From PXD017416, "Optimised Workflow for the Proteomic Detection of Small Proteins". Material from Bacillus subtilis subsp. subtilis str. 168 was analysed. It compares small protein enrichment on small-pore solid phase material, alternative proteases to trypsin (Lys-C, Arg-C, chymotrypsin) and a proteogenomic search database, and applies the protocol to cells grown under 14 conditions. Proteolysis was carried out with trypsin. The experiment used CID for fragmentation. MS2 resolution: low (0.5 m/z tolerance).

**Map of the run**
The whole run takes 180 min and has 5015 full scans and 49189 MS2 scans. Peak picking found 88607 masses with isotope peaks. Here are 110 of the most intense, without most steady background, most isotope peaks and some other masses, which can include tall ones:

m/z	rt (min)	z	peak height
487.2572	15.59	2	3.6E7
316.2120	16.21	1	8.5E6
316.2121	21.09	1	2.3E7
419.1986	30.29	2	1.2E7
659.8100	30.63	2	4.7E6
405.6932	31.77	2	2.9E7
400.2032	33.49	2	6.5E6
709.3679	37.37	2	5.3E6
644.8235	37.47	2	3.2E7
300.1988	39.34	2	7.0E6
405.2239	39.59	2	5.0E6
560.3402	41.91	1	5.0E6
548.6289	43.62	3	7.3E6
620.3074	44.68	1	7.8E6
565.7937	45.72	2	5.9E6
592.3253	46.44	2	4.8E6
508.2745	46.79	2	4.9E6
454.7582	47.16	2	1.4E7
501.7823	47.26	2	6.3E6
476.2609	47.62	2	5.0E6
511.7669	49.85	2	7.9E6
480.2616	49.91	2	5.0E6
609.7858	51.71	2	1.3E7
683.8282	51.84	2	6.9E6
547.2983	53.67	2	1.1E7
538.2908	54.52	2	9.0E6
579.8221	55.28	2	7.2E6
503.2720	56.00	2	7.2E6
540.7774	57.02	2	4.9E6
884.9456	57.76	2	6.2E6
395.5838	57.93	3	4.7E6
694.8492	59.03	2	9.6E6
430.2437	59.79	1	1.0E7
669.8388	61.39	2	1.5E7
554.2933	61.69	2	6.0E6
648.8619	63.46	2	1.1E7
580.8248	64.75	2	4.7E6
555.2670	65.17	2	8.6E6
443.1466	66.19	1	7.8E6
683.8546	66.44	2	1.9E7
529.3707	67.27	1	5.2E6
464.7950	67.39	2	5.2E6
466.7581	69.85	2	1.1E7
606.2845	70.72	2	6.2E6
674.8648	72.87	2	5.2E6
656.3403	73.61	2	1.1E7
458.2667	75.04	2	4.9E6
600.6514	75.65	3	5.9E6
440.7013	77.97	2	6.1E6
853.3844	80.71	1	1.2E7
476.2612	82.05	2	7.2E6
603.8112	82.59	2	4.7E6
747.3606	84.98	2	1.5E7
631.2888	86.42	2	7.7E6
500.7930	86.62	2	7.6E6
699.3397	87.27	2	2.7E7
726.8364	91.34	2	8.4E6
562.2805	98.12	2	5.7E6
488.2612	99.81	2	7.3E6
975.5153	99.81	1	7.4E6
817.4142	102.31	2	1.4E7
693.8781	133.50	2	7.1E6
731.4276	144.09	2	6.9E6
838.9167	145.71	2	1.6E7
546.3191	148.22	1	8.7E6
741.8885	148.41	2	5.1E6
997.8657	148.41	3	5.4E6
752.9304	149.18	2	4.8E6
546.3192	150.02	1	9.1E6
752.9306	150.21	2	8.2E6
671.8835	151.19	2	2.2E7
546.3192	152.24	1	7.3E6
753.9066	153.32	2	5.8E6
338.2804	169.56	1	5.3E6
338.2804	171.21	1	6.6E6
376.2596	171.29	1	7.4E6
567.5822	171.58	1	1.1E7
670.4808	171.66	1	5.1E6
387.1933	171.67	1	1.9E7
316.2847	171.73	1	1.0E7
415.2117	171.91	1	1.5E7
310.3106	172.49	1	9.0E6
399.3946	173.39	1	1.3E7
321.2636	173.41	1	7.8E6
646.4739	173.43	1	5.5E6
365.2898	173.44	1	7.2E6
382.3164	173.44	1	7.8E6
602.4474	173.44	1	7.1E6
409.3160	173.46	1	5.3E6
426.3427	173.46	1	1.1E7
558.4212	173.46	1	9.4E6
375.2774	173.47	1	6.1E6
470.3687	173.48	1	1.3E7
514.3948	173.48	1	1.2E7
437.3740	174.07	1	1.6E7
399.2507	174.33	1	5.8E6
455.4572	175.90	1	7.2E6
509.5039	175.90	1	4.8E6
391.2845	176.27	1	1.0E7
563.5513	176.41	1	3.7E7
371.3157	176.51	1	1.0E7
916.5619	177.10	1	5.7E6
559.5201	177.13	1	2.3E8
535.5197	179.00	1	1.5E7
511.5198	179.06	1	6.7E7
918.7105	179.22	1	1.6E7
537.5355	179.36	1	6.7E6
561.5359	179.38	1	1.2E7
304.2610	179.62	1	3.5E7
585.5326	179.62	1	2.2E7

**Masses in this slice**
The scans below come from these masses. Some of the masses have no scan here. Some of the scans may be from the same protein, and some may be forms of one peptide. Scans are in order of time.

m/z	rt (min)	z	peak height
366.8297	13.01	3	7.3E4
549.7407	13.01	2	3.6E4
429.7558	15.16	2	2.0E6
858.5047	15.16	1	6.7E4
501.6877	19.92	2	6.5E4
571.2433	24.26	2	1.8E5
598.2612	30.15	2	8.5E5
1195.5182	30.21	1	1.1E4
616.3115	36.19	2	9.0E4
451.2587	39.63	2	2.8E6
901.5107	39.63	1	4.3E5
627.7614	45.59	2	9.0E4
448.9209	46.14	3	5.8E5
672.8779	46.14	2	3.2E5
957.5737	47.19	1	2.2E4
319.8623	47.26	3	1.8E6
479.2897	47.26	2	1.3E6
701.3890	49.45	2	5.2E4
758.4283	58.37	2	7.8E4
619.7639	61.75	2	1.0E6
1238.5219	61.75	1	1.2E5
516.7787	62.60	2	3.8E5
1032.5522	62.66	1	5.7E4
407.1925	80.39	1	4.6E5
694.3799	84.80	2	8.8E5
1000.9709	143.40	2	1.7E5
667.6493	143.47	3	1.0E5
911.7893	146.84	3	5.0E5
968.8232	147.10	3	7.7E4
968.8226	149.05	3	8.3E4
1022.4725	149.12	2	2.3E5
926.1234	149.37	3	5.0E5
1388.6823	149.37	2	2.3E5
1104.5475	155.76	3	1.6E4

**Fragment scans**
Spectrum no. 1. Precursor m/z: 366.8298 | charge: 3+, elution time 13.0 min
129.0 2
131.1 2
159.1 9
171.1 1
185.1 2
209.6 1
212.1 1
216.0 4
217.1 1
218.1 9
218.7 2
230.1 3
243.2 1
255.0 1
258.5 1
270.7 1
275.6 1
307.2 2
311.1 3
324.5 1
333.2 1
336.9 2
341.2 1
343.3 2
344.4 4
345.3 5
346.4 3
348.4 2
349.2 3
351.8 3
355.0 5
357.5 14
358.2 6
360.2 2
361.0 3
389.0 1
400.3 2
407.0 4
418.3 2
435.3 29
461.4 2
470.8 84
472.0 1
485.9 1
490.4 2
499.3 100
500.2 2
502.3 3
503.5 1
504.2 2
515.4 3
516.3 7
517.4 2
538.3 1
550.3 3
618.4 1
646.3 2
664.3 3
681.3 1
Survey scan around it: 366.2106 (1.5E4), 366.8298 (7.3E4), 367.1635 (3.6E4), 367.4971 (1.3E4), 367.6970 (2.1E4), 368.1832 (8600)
Proposed sequence: TGAGMMDC[Carbamidomethyl]KK [0.99]
From: Elongation factor Ts (tsf, P80700)
Marked peaks: y(3) (435.3), y(3)++ (218.1), y(4) (550.3), y(8)++ (470.8), y(9)++ (499.3), b(2) (159.1), b(3) (230.1), b(7) (664.3), a(2) (131.1)

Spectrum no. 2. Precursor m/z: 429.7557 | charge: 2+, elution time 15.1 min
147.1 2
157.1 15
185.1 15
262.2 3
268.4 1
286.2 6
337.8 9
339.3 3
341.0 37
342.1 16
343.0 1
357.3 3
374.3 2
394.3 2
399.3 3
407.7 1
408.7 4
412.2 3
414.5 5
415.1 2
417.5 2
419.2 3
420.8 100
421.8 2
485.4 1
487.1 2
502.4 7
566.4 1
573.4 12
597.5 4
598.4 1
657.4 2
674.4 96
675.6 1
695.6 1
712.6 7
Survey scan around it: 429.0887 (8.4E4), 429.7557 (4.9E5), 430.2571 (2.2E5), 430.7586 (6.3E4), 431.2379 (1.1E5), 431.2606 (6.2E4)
Proposed sequence: AITAQQVK [0.99]
From: Elongation factor Ts (tsf, P80700)
Marked peaks: y(3) (374.3), y(4) (502.4), y(5) (573.4), y(6) (674.4), y(6)++ (337.8), b(2) (185.1), b(3) (286.2), b(7) (712.6), y(6)-NH3 (657.4), b(4)-H2O (339.3), a(2) (157.1), parent-H2O++ (420.8), y(6) isotope (675.6)

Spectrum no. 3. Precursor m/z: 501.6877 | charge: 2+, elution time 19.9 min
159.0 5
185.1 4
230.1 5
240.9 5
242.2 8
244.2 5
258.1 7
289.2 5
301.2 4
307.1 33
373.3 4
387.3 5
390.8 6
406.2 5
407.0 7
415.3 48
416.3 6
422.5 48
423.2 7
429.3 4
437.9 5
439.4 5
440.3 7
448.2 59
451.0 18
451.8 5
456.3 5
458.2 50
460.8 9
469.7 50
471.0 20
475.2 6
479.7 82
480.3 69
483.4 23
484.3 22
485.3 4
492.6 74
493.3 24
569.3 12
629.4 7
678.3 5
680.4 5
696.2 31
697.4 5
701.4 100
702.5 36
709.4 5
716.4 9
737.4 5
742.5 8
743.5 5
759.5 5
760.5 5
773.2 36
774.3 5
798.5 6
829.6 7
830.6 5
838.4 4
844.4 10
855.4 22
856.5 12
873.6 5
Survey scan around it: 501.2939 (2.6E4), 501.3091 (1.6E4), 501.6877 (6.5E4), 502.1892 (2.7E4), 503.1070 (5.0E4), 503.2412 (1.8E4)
Proposed sequence: TGAGM[Oxidation]M[Oxidation]DC[Carbamidomethyl]K [0.99]
From: Elongation factor Ts (tsf, P80700)
Marked peaks: y(2) (307.1), y(4) (569.3), y(5) (716.4), y(6) (773.2), y(7) (844.4), b(2) (159.0), b(3) (230.1), b(7) (696.2), y(2)-H2O (289.2), b(7)-H2O (678.3), b(8)-H2O (838.4), y(3) or y(7)++ (422.5), parent-H2O++ (492.6), b(7) isotope (697.4), y(6) isotope (774.3)

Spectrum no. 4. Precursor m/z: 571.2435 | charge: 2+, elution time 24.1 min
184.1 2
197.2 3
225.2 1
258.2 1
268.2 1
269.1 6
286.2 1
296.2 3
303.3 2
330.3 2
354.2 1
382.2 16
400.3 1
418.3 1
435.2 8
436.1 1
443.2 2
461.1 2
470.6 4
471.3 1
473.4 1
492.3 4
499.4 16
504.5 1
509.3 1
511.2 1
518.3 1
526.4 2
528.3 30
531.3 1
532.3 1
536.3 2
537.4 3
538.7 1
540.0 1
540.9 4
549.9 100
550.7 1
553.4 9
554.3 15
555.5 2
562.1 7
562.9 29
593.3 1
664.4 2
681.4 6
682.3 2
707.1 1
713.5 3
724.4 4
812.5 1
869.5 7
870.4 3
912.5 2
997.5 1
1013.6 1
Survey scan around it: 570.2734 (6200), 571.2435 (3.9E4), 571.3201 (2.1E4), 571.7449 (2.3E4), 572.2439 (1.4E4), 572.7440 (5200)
Proposed sequence: [Carbamyl]-TGAGMMDC[Carbamidomethyl]KK [0.90]
From: Elongation factor Ts (tsf, P80700)
Marked peaks: y(3) (435.2), y(5) (681.4), y(7) (869.5), y(9)++ (499.4), b(4) (330.3), b(2)-H2O (184.1), y(3) isotope (436.1), y(5) isotope (682.3), y(7) isotope (870.4)

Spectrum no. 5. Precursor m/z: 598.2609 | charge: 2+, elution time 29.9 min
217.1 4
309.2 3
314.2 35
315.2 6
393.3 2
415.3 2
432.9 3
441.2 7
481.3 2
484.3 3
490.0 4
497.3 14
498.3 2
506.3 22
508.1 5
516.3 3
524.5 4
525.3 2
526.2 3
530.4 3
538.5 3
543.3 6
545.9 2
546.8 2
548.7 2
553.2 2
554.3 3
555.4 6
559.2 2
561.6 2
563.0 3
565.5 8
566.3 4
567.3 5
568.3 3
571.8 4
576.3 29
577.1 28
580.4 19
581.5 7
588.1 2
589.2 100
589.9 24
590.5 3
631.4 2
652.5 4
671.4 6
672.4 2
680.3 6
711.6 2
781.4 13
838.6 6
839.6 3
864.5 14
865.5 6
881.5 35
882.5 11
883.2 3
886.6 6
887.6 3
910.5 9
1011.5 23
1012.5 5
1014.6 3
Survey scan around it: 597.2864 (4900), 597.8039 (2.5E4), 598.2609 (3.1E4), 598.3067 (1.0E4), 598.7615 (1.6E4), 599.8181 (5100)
Proposed sequence: ALTETDGDMDK [0.99]
From: Elongation factor Ts (tsf, P80700)
Marked peaks: y(3) (393.3), y(6) (680.3), y(7) (781.4), y(8) (910.5), y(9) (1011.5), y(9)++ (506.3), b(4) (415.3), b(6) (631.4), y(9)-H2O++ (497.3), parent-H2O++ (589.2), y(9) isotope (1012.5)

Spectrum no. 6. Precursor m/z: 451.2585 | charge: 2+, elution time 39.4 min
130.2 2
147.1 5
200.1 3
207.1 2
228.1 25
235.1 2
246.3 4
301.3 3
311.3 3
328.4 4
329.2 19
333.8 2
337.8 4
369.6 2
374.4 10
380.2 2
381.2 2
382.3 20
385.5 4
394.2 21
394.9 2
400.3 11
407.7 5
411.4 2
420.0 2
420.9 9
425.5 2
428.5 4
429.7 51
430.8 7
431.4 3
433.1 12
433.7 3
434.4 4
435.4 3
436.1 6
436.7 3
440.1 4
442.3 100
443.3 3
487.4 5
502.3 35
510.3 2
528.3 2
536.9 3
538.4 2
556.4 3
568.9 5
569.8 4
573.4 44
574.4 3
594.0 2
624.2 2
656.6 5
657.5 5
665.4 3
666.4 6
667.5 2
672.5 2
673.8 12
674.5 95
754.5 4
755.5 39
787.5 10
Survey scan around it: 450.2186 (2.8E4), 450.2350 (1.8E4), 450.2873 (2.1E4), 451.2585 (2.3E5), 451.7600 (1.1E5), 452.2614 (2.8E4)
Relative to scan 2, this peptide measures about 43.01 Da heavier. Shared peaks include that scan's y(3), y(4), y(5), y(6) and y(6)++. Shifted by that mass: scan 2's b(2) to 228.1, b(3) to 329.2, b(7) to 755.5.
Proposed sequence: [Carbamyl]-AITAQQVK [0.85]
From: Elongation factor Ts (tsf, P80700)
Marked peaks: y(1) (147.1), y(2) (246.3), y(3) (374.4), y(4) (502.3), y(5) (573.4), y(6) (674.5), y(6)++ (337.8), y(7) (787.5), y(7)++ (394.2), b(2) (228.1), b(3) (329.2), b(4) (400.3), b(5) (528.3), b(7) (755.5), y(1)-NH3 (130.2), y(5)-NH3 (556.4), b(3)-H2O (311.3), b(4)-H2O (382.3), b(5)-H2O (510.3), a(3) (301.3), parent-H2O++ (442.3), y(5) isotope (574.4)

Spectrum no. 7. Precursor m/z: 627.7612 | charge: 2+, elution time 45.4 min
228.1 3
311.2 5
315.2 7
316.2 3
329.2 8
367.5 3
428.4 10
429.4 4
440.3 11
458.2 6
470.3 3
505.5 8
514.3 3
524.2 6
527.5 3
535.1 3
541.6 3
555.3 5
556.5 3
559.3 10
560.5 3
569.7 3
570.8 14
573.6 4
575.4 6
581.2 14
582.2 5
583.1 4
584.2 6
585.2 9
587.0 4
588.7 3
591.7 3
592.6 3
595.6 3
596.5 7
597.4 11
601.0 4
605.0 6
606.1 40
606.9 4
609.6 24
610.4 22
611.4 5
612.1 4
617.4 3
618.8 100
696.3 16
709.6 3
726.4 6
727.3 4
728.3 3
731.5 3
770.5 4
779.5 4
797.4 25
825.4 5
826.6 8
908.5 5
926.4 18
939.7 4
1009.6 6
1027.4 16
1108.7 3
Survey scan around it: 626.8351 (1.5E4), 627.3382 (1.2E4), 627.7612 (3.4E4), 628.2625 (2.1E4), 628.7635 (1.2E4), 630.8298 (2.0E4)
Proposed sequence: [Carbamyl]-ALTETDGDM[Oxidation]DK [0.85]
From: Elongation factor Ts (tsf, P80700)
Marked peaks: y(4) (524.2), y(5) (581.2), y(6) (696.3), y(7) (797.4), y(8) (926.4), y(9) (1027.4), y(9)++ (514.3), y(10)++ (570.8), b(2) (228.1), b(3) (329.2), b(4) (458.2), b(5) (559.3), y(8)-H2O (908.5), b(3)-H2O (311.2), b(4)-H2O (440.3), parent-H2O++ (618.8), y(5) isotope (582.2)

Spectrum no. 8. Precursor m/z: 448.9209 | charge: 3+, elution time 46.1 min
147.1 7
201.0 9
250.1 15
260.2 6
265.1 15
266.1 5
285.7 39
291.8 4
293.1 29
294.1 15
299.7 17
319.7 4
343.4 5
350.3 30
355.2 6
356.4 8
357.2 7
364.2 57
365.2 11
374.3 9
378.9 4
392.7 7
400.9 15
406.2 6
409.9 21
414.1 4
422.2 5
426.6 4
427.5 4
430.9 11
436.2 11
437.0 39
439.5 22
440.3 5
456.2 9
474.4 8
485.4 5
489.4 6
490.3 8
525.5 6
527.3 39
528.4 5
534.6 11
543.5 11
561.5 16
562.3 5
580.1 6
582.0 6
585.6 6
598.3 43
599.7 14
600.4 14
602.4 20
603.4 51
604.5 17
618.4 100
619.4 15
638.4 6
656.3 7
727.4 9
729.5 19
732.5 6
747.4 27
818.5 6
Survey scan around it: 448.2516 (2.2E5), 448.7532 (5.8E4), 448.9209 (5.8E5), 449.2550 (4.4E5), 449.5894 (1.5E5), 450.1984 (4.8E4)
Proposed sequence: ADRIAAEGSTLIK [0.99]
From: Elongation factor Ts (tsf, P80700)
Marked peaks: y(1) (147.1), y(2) (260.2), y(4) (474.4), y(5) (561.5), y(6) (618.4), y(7) (747.4), y(7)++ (374.3), y(8) (818.5), y(8)++ (409.9), b(4) (456.2), b(5) (527.3), b(6) (598.3), b(6)++ (299.7), b(7) (727.4), b(7)++ (364.2), b(8)++ (392.7), b(11)++ (543.5), y(7)-H2O (729.5), y(8)-H2O++ (400.9), b(9)++ or y(9)-H2O++ (436.2), b(5) isotope (528.4), y(5) isotope (562.3), y(6) isotope (619.4)

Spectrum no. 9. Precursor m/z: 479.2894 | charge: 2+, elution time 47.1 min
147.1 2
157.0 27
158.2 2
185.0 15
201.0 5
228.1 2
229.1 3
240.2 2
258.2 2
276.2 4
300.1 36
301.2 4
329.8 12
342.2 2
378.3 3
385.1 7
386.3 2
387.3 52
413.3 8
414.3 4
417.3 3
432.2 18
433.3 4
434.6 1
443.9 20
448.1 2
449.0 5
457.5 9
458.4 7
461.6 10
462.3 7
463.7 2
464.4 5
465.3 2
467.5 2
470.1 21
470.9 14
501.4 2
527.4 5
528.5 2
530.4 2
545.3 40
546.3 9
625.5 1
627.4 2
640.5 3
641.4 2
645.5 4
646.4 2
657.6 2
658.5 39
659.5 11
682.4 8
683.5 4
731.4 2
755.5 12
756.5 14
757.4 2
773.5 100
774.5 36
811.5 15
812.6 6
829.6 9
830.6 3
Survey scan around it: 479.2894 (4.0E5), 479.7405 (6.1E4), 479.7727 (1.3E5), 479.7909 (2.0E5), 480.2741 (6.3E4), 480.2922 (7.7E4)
Proposed sequence: AIDLLREK [0.99]
From: Elongation factor Ts (tsf, P80700)
Marked peaks: y(1) (147.1), y(2) (276.2), y(3) (432.2), y(4) (545.3), y(5) (658.5), y(5)++ (329.8), y(6) (773.5), y(6)++ (387.3), y(7)++ (443.9), b(2) (185.0), b(3) (300.1), b(4) (413.3), b(6) (682.4), b(7) (811.5), y(4)-H2O (527.4), y(5)-H2O (640.5), y(6)-H2O (755.5), y(6)-NH3 (756.5), a(2) (157.0), y(3) isotope (433.3), y(4)-H2O isotope (528.5), y(4) isotope (546.3), y(5) isotope (659.5), b(6) isotope (683.5), y(6)-NH3 isotope (757.4), y(6) isotope (774.5), b(7) isotope (812.6)

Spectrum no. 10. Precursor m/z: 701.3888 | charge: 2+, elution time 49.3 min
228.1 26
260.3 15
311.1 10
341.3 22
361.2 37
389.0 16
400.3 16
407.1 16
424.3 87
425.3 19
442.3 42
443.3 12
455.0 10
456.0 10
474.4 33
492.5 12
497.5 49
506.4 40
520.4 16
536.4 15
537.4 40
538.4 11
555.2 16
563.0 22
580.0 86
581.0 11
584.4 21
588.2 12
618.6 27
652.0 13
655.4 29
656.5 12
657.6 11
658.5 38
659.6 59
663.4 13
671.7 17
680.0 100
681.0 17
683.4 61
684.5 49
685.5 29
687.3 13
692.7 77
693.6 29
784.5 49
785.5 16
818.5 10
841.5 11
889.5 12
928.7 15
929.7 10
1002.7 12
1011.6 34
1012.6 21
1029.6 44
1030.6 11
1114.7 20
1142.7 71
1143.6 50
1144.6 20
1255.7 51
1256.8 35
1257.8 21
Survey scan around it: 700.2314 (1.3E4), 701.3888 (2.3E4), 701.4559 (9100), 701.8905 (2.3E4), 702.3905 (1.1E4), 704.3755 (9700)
Compared with scan 8, this peptide measures about 57.02 Da heavier. The peaks in common include that scan's y(2), y(4), y(6) and y(8). Shifted by that mass: that scan's b(5) to 584.4, b(6) to 655.4, b(7) to 784.5.
Proposed sequence: [Carbamidomethyl]-ADRIAAEGSTLIK [0.50]
From: Elongation factor Ts (tsf, P80700), if the peptide is right
Marked peaks: y(2) (260.3), y(4) (474.4), y(6) (618.6), y(8) (818.5), y(9) (889.5), y(10) (1002.7), y(11)++ (580.0), b(3) (400.3), b(5) (584.4), b(6) (655.4), b(7) (784.5), b(8) (841.5), b(10) (1029.6), b(11) (1142.7), b(12) (1255.7), b(10)-H2O (1011.6), a(11) (1114.7), parent-H2O++ (692.7), b(6) isotope (656.5), b(7) isotope (785.5), b(10)-H2O isotope (1012.6), b(10) isotope (1030.6), b(11) isotope (1143.6), b(12) isotope (1256.8)

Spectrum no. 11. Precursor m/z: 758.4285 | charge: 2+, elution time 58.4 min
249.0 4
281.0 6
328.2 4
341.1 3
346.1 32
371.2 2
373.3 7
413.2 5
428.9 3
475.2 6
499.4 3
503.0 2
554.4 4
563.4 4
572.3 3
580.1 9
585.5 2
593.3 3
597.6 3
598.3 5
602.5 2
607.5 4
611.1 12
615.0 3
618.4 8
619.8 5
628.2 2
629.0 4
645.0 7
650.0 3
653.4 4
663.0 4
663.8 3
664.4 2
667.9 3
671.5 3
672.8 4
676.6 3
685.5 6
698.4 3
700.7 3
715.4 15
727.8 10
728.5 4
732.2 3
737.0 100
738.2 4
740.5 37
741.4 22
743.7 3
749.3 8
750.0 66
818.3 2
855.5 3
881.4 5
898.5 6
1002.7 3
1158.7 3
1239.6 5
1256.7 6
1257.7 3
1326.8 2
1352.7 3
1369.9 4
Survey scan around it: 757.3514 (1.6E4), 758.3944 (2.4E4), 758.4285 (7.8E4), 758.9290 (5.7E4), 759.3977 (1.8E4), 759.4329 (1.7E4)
Proposed sequence: [Carbamyl]-KADRIAAEGSTLIK [0.50]; else K[Carbamyl]ADRIAAEGSTLIK [0.40]
The peaks do not settle the modification site.
From: Elongation factor Ts (tsf, P80700)
Marked peaks (top candidate): y(3) (373.3), y(6) (618.4), y(8) (818.3), y(10) (1002.7), y(11) (1158.7), y(11)++ (580.1), b(6) (698.4), b(8) (898.5), b(13) (1369.9), y(13)-H2O (1326.8), b(3)-NH3 (341.1), b(8)-NH3 (881.4), b(12)-NH3 (1239.6), b(13)-NH3 (1352.7)

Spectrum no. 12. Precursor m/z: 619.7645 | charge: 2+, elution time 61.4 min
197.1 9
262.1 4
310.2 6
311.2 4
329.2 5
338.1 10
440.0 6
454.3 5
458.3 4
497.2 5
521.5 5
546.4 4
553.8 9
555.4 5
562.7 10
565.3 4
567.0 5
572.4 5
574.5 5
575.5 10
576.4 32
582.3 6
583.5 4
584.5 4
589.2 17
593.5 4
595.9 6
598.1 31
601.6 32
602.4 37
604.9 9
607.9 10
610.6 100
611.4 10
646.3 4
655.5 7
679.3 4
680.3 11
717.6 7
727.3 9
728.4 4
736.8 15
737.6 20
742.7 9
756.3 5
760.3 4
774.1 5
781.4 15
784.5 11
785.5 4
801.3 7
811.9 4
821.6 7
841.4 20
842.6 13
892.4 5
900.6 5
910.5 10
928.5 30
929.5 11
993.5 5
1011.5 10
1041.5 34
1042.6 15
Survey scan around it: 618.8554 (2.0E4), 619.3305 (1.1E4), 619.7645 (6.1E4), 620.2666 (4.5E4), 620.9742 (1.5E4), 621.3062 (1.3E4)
Against scan 7, the neutral mass is about 15.99 Da lighter. Recurring here: that scan's b(3) and b(4). Shifted by that mass: scan 7's y(5) to 565.3, y(6) to 680.3, y(7) to 781.4, y(8) to 910.5, y(9) to 1011.5.
Proposed sequence: [Carbamyl]-ALTETDGDMDK [0.85]
From: Elongation factor Ts (tsf, P80700)
Marked peaks: y(2) (262.1), y(5) (565.3), y(6) (680.3), y(7) (781.4), y(8) (910.5), y(9) (1011.5), y(10)++ (562.7), b(3) (329.2), b(4) (458.3), y(8)-H2O (892.4), y(9)-H2O (993.5), y(10)-H2O++ (553.8), parent-H2O++ (610.6)

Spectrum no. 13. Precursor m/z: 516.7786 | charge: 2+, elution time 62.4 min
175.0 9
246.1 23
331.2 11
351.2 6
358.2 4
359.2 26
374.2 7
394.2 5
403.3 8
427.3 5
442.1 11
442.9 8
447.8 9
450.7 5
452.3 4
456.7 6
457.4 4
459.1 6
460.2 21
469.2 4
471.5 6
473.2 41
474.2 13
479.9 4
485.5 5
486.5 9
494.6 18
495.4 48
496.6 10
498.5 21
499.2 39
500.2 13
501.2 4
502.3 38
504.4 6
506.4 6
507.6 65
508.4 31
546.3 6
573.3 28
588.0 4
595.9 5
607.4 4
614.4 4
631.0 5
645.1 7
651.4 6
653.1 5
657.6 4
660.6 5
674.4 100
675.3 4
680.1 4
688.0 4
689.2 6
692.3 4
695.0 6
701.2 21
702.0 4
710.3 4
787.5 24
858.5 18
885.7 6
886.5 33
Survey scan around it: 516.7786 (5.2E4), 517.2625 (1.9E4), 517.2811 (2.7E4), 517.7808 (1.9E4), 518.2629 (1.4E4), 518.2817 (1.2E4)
Against scan 6, the neutral mass is about 131.04 Da heavier. Shared peaks include scan 6's y(3), y(4), y(5), y(6) and y(7). Moved by the same mass: scan 6's b(2) to 359.2 (b(3) here), b(3) to 460.2 (b(4) here), b(7) to 886.5 (b(8) here).
Proposed sequence: [Carbamyl]-MAITAQQVK [0.85]
From: Elongation factor Ts (tsf, P80700)
Marked peaks: y(3) (374.2), y(4) (502.3), y(5) (573.3), y(6) (674.4), y(7) (787.5), y(8) (858.5), b(1) (175.0), b(3) (359.2), b(4) (460.2), b(8) (886.5), a(3) (331.2), b(2) or y(2) (246.1), parent-H2O++ (507.6), y(6) isotope (675.3)

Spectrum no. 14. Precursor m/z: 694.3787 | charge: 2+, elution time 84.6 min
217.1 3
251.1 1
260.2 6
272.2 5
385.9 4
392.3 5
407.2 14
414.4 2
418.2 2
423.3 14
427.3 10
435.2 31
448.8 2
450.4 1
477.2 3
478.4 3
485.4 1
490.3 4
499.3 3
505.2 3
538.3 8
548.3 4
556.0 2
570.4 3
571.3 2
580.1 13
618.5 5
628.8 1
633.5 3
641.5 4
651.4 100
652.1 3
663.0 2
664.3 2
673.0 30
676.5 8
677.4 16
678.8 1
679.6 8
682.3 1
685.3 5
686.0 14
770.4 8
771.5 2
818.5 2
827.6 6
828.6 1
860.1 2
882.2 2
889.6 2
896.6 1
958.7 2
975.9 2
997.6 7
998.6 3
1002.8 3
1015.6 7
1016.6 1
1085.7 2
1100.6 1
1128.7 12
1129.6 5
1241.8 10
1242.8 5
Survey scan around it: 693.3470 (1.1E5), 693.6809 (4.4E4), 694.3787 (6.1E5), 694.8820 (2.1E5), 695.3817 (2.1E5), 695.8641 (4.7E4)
Against scan 8, this peptide measures about 43.00 Da heavier. Recurring here: that scan's y(2), y(6) and y(8). Shifted by that mass: scan 8's b(4) to 499.3, b(5) to 570.4, b(6) to 641.5, b(7) to 770.4.
Proposed sequence: [Carbamyl]-ADRIAAEGSTLIK [0.80]
From: Elongation factor Ts (tsf, P80700), if the peptide is right
Marked peaks: y(2) (260.2), y(6) (618.5), y(8) (818.5), y(9) (889.6), y(10) (1002.8), y(11)++ (580.1), b(4) (499.3), b(5) (570.4), b(6) (641.5), b(7) (770.4), b(8) (827.6), b(10) (1015.6), b(11) (1128.7), b(12) (1241.8), b(10)-H2O (997.6), b(7) isotope (771.5), b(8) isotope (828.6), b(10) isotope (1016.6), b(11) isotope (1129.6), b(12) isotope (1242.8)

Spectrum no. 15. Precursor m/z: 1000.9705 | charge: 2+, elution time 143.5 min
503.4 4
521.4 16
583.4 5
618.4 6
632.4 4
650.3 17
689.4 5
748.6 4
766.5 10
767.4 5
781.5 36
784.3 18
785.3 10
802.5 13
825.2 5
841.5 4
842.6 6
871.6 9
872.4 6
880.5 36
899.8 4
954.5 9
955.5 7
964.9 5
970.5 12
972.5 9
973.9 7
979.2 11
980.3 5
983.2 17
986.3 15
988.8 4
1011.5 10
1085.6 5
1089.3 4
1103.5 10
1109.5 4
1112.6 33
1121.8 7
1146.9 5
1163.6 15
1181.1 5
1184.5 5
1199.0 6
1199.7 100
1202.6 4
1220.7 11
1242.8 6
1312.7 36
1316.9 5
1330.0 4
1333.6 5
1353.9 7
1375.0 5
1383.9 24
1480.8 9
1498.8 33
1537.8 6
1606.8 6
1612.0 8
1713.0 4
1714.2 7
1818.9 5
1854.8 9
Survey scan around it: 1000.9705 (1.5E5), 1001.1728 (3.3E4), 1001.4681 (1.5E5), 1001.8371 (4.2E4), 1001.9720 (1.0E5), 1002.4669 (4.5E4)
Proposed sequence: NSSTIDALSTMVMEGSMVK [0.99]
From: Glyceraldehyde-3-phosphate dehydrogenase 1 (gapA, P09124)
Marked peaks: y(5) (521.4), y(6) (650.3), y(7) (781.5), y(8) (880.5), y(9) (1011.5), y(10) (1112.6), y(11) (1199.7), y(12) (1312.7), y(13) (1383.9), y(14) (1498.8), y(15) (1612.0), y(16) (1713.0), b(6) (618.4), b(7) (689.4), b(8) (802.5), b(12) (1220.7), b(14) (1480.8), b(15) (1537.8), b(18) (1854.8), y(6)-H2O (632.4), b(9)-H2O (871.6), b(10)-H2O (972.5), b(11)-H2O (1103.5), b(12)-H2O (1202.6), b(13)-H2O (1333.6), b(16)-H2O (1606.8)

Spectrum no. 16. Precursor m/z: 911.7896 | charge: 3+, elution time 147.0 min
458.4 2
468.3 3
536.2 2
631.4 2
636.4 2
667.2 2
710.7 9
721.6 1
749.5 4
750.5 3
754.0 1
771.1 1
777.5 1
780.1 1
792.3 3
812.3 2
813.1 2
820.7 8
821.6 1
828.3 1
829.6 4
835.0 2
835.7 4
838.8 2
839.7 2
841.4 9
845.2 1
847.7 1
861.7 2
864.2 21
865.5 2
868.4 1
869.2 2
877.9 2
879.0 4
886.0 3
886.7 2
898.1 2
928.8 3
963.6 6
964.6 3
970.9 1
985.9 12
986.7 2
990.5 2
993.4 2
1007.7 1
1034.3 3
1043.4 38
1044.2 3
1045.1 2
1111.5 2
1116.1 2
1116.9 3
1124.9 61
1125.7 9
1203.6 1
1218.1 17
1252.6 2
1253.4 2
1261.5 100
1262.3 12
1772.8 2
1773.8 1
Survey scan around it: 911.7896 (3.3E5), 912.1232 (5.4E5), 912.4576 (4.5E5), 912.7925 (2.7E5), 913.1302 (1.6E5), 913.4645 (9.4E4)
Proposed sequence: VISWYDNESGYSNRVVDLAAYIAK [0.99]
From: Glyceraldehyde-3-phosphate dehydrogenase 1 (gapA, P09124)
Marked peaks: y(6) (636.4), y(7) (749.5), y(9) (963.6), y(13)++ (710.7), y(14)++ (792.3), y(15)++ (820.7), y(16)++ (864.2), y(17)++ (928.8), y(18)++ (985.9), y(19)++ (1043.4), y(20)++ (1124.9), y(21)++ (1218.1), y(22)++ (1261.5), y(22)+++ (841.4), y(23)+++ (879.0), b(15)++ (886.0), y(19)-H2O++ (1034.3), y(9) isotope (964.6)

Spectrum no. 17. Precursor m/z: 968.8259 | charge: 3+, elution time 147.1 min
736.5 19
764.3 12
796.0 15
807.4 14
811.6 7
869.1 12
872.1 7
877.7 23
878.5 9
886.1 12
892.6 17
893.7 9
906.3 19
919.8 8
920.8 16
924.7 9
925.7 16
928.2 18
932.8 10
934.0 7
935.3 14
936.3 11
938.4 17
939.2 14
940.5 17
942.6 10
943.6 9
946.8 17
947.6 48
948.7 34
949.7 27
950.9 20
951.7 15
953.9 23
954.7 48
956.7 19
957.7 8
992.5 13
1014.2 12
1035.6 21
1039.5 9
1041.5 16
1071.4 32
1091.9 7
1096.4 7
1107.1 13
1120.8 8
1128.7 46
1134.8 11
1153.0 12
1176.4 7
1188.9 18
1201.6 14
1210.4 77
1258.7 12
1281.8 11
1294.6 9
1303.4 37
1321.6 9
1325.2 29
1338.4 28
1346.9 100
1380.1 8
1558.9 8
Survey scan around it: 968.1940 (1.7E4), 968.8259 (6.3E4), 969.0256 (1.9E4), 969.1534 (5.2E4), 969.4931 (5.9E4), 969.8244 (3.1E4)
Relative to scan 16, the neutral mass is about 171.11 Da heavier. Shared peaks include that scan's b(15)++. Moved by the same mass, divided by the ion's charge: that scan's y(6) to 807.4 (y(7) here), y(9) to 1134.8 (y(10) here), y(13)++ to 796.0 (y(14)++ here), y(14)++ to 877.7 (y(15)++ here), y(15)++ to 906.3 (y(16)++ here).
Proposed sequence: VISWYDNESGYSNRVVDLAAYIAK[Carbamyl]K [0.80]; else VISWYDNESGYSNRVVDLAAYIAKK[Carbamyl] [0.05]
The peaks do not settle the modification site.
From: Glyceraldehyde-3-phosphate dehydrogenase 1 (gapA, P09124)
Marked peaks (top candidate): y(6) (736.5), y(7) (807.4), y(9) (1035.6), y(10) (1134.8), y(14)++ (796.0), y(15)++ (877.7), y(16)++ (906.3), y(18)++ (1014.2), y(19)++ (1071.4), y(20)++ (1128.7), y(21)++ (1210.4), y(22)++ (1303.4), y(23)++ (1346.9), b(6) (764.3), b(15)++ (886.1), b(20)++ (1120.8), b(22)++ (1258.7), b(24)++ (1380.1)

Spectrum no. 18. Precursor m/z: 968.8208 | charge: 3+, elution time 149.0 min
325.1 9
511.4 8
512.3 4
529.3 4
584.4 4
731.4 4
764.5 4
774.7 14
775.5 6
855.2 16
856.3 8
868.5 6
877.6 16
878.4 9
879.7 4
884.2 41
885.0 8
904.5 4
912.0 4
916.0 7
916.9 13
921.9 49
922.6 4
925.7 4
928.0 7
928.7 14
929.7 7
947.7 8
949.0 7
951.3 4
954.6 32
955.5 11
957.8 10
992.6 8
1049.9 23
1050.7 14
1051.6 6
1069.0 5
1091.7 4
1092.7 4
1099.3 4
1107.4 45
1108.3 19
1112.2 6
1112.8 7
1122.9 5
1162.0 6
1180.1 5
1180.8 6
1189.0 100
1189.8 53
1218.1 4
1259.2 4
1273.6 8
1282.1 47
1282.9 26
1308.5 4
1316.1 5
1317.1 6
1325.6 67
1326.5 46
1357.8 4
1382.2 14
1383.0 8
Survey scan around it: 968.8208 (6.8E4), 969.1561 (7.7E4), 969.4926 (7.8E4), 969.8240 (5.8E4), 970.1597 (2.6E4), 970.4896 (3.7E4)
Proposed sequence: [Carbamyl]-VISWYDNESGYSNRVVDLAAYIAKK [0.85]
From: Glyceraldehyde-3-phosphate dehydrogenase 1 (gapA, P09124)
Marked peaks: y(7) (764.5), y(8) (877.6), y(10) (1091.7), y(14)++ (774.7), y(19)++ (1049.9), y(20)++ (1107.4), y(21)++ (1189.0), y(22)++ (1282.1), y(22)+++ (855.2), y(23)++ (1325.6), y(23)+++ (884.2), y(24)++ (1382.2), y(24)+++ (921.9), b(4) (529.3), b(11) (1357.8), b(4)-H2O (511.4), b(7)-NH3 (904.5), y(9) or y(18)++ (992.6), b(4)-H2O isotope (512.3), y(8) isotope (878.4), y(10) isotope (1092.7)

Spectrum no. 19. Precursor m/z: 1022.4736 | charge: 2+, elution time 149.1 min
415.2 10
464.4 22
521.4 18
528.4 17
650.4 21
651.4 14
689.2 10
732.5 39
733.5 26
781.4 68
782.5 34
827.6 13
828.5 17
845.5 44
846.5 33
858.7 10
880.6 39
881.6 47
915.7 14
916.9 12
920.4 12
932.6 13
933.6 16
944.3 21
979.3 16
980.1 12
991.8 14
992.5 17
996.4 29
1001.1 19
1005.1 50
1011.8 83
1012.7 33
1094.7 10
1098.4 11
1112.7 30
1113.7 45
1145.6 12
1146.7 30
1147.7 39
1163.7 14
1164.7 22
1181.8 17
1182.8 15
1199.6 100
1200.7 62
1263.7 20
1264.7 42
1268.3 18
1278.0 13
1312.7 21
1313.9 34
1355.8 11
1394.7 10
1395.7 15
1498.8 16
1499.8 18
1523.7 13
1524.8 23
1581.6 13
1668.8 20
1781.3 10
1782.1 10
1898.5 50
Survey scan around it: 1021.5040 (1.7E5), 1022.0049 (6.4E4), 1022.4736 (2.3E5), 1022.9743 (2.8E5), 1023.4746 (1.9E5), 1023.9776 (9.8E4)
Against scan 15, this peptide measures about 43.01 Da heavier. Recurring here: scan 15's y(6), y(7), y(8), y(9), y(10), y(11), y(12) and y(14). Shifted by that mass: scan 15's b(7) to 732.5, b(8) to 845.5, b(12) to 1263.7, b(14) to 1523.7.
Proposed sequence: [Carbamyl]-NSSTIDALSTMVMEGSMVK [0.85]
From: Glyceraldehyde-3-phosphate dehydrogenase 1 (gapA, P09124)
Marked peaks: y(4) (464.4), y(5) (521.4), y(6) (650.4), y(7) (781.4), y(8) (880.6), y(9) (1011.8), y(10) (1112.7), y(11) (1199.6), y(12) (1312.7), y(14) (1498.8), y(18)++ (944.3), b(7) (732.5), b(8) (845.5), b(9) (932.6), b(11) (1164.7), b(12) (1263.7), b(13) (1394.7), b(14) (1523.7), y(10)-H2O (1094.7), y(11)-H2O (1181.8), b(4)-H2O (415.2), b(5)-H2O (528.4), b(8)-H2O (827.6), b(8)-NH3 (828.5), b(11)-H2O (1146.7), y(7) isotope (782.5), y(9) isotope (1012.7), y(11)-H2O isotope (1182.8), y(11) isotope (1200.7), y(14) isotope (1499.8)

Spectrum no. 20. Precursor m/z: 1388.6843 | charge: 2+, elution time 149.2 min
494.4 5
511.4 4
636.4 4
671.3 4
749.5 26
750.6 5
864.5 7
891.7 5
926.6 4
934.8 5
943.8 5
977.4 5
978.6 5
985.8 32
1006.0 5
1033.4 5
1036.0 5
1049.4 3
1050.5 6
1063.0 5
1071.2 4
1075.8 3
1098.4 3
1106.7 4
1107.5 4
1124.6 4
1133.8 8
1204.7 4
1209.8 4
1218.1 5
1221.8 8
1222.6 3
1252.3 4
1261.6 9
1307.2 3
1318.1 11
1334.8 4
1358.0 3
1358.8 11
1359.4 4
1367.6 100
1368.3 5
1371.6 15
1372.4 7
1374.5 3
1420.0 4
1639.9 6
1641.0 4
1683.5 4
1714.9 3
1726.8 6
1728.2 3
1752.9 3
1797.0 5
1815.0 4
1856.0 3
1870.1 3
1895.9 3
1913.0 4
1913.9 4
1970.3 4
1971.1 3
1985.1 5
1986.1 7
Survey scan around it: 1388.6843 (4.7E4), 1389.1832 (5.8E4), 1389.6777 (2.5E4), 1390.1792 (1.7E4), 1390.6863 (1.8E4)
Compared with scan 16, this peptide measures about 43.01 Da heavier. Recurring here: that scan's y(6), y(7), y(18)++, y(20)++ and y(22)++.
Proposed sequence: [Carbamyl]-VISWYDNESGYSNRVVDLAAYIAK [0.85]
From: Glyceraldehyde-3-phosphate dehydrogenase 1 (gapA, P09124)
Marked peaks: y(4) (494.4), y(6) (636.4), y(7) (749.5), y(8) (864.5), y(15) (1639.9), y(17) (1856.0), y(18)++ (985.8), y(20)++ (1124.6), y(22)++ (1261.6), y(23)++ (1318.1), b(8) (1050.5), b(14) (1714.9), b(16) (1913.0), b(4)-H2O (511.4), b(8)-NH3 (1033.4), b(15)-NH3 (1797.0), b(16)-NH3 (1895.9), y(7) isotope (750.6), y(15) isotope (1641.0), b(16) isotope (1913.9)

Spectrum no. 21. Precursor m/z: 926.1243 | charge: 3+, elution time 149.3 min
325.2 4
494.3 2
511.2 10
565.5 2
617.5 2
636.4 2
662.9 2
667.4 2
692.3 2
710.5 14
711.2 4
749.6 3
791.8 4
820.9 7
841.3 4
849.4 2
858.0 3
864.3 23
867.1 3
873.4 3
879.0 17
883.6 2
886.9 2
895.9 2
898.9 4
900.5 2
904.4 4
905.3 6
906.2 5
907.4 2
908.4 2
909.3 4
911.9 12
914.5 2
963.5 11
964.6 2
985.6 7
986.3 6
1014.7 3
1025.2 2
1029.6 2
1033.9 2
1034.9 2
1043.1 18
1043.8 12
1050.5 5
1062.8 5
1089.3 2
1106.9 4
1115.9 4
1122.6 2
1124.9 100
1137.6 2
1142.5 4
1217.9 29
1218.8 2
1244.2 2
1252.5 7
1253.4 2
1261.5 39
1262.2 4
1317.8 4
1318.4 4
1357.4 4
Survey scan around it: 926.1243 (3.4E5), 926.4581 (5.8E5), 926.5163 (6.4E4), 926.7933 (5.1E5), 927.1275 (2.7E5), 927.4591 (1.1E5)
The same neutral mass as scan 20, at another charge and at about the same time. Shared peaks include scan 20's b(8), y(6), y(7), y(18)++, y(20)++, y(22)++ and y(23)++.
Proposed sequence: [Carbamyl]-VISWYDNESGYSNRVVDLAAYIAK [0.85]
From: Glyceraldehyde-3-phosphate dehydrogenase 1 (gapA, P09124)
Marked peaks: y(5) (565.5), y(6) (636.4), y(7) (749.6), y(9) (963.5), y(13)++ (710.5), y(18)++ (985.6), y(19)++ (1043.1), y(20)++ (1124.9), y(21)++ (1217.9), y(22)++ (1261.5), y(23)++ (1317.8), y(23)+++ (879.0), b(5) (692.3), b(8) (1050.5), b(11) (1357.4), b(14)++ (858.0), b(17)++ (1014.7), b(3)-H2O (325.2), b(4)-H2O (511.2), b(7)-NH3 (904.4), y(16)++ or y(8) (864.3), y(9) isotope (964.6)

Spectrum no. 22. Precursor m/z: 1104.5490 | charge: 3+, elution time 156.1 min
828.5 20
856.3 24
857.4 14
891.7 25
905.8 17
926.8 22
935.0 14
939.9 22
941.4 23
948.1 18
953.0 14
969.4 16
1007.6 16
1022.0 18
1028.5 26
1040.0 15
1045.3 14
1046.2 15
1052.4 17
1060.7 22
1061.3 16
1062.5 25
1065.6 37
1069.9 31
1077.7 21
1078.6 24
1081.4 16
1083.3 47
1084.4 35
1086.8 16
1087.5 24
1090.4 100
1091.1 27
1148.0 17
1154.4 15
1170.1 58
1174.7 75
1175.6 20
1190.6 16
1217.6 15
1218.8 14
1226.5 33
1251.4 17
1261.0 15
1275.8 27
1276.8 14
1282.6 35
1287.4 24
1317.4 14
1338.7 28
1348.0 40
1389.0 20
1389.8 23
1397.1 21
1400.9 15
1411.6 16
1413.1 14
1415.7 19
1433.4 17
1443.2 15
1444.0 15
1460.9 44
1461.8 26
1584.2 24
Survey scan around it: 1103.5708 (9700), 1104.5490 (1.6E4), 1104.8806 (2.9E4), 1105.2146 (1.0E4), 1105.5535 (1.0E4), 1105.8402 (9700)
Proposed sequence: [Carbamyl]-NEGFKELLNTLADHLLANTPADVEEAMGQK [0.20]; else NEGFK[Carbamyl]ELLNTLADHLLANTPADVEEAMGQK [0.10]
The peaks do not settle the modification site.
From: Elongation factor Ts (tsf, P80700), if the peptide is right
Marked peaks (top candidate): y(8) (891.7), y(10) (1077.7), y(11) (1174.7), y(12) (1275.8), y(13) (1389.8), y(14) (1460.9), y(20)++ (1062.5), y(22)++ (1170.1), y(23)++ (1226.5), y(24)++ (1282.6), y(26)++ (1411.6), b(16)++ (926.8), b(19)++ (1069.9), b(23)++ (1261.0), y(11) isotope (1175.6), y(12) isotope (1276.8), y(14) isotope (1461.8)

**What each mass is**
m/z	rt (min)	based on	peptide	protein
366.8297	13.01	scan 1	TGAGMMDC[Carbamidomethyl]KK	tsf
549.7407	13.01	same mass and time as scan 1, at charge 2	TGAGMMDC[Carbamidomethyl]KK	tsf
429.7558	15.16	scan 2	AITAQQVK	tsf
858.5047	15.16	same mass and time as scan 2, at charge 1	AITAQQVK	tsf
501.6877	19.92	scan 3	TGAGM[Oxidation]M[Oxidation]DC[Carbamidomethyl]K	tsf
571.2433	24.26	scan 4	[Carbamyl]-TGAGMMDC[Carbamidomethyl]KK	tsf
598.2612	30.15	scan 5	ALTETDGDMDK	tsf
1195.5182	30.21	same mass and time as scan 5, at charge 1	ALTETDGDMDK	tsf
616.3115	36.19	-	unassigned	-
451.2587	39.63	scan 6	[Carbamyl]-AITAQQVK	tsf
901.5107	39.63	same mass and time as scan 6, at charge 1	[Carbamyl]-AITAQQVK	tsf
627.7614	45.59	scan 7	[Carbamyl]-ALTETDGDM[Oxidation]DK	tsf
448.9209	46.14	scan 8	ADRIAAEGSTLIK	tsf
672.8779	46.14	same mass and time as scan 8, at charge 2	ADRIAAEGSTLIK	tsf
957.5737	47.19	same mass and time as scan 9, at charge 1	AIDLLREK	tsf
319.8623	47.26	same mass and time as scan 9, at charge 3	AIDLLREK	tsf
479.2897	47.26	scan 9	AIDLLREK	tsf
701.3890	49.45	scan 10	[Carbamidomethyl]-ADRIAAEGSTLIK (uncertain)	tsf, if the peptide is right
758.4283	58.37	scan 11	[Carbamyl]-KADRIAAEGSTLIK (site uncertain)	tsf
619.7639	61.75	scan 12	[Carbamyl]-ALTETDGDMDK	tsf
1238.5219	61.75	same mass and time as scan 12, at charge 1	[Carbamyl]-ALTETDGDMDK	tsf
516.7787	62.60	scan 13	[Carbamyl]-MAITAQQVK	tsf
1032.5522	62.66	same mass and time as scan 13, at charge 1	[Carbamyl]-MAITAQQVK	tsf
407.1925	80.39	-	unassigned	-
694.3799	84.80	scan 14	[Carbamyl]-ADRIAAEGSTLIK (uncertain)	tsf, if the peptide is right
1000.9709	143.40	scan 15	NSSTIDALSTMVMEGSMVK	gapA
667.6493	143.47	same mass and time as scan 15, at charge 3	NSSTIDALSTMVMEGSMVK	gapA
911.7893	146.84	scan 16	VISWYDNESGYSNRVVDLAAYIAK	gapA
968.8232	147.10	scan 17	VISWYDNESGYSNRVVDLAAYIAK[Carbamyl]K (site uncertain)	gapA
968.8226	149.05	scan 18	[Carbamyl]-VISWYDNESGYSNRVVDLAAYIAKK	gapA
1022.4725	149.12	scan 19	[Carbamyl]-NSSTIDALSTMVMEGSMVK	gapA
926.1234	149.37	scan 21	[Carbamyl]-VISWYDNESGYSNRVVDLAAYIAK	gapA
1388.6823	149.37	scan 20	[Carbamyl]-VISWYDNESGYSNRVVDLAAYIAK	gapA
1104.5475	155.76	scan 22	[Carbamyl]-NEGFKELLNTLADHLLANTPADVEEAMGQK (only a guess)	tsf, if the peptide is right

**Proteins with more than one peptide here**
- Scans 1, 2, 3, 4, 5, 6, 7, 8, 9, 11, 12 and 13: 8 peptides of Elongation factor Ts (tsf, P80700). These scans cover residues 1-9, 15-43 and 51-64 of its 293 residues. Scans 10, 14 and 22 may belong here too.
- Scans 15, 16, 17, 18, 19, 20 and 21: 3 peptides of Glyceraldehyde-3-phosphate dehydrogenase 1 (gapA, P09124). These scans cover residues 290-333 of its 335 residues.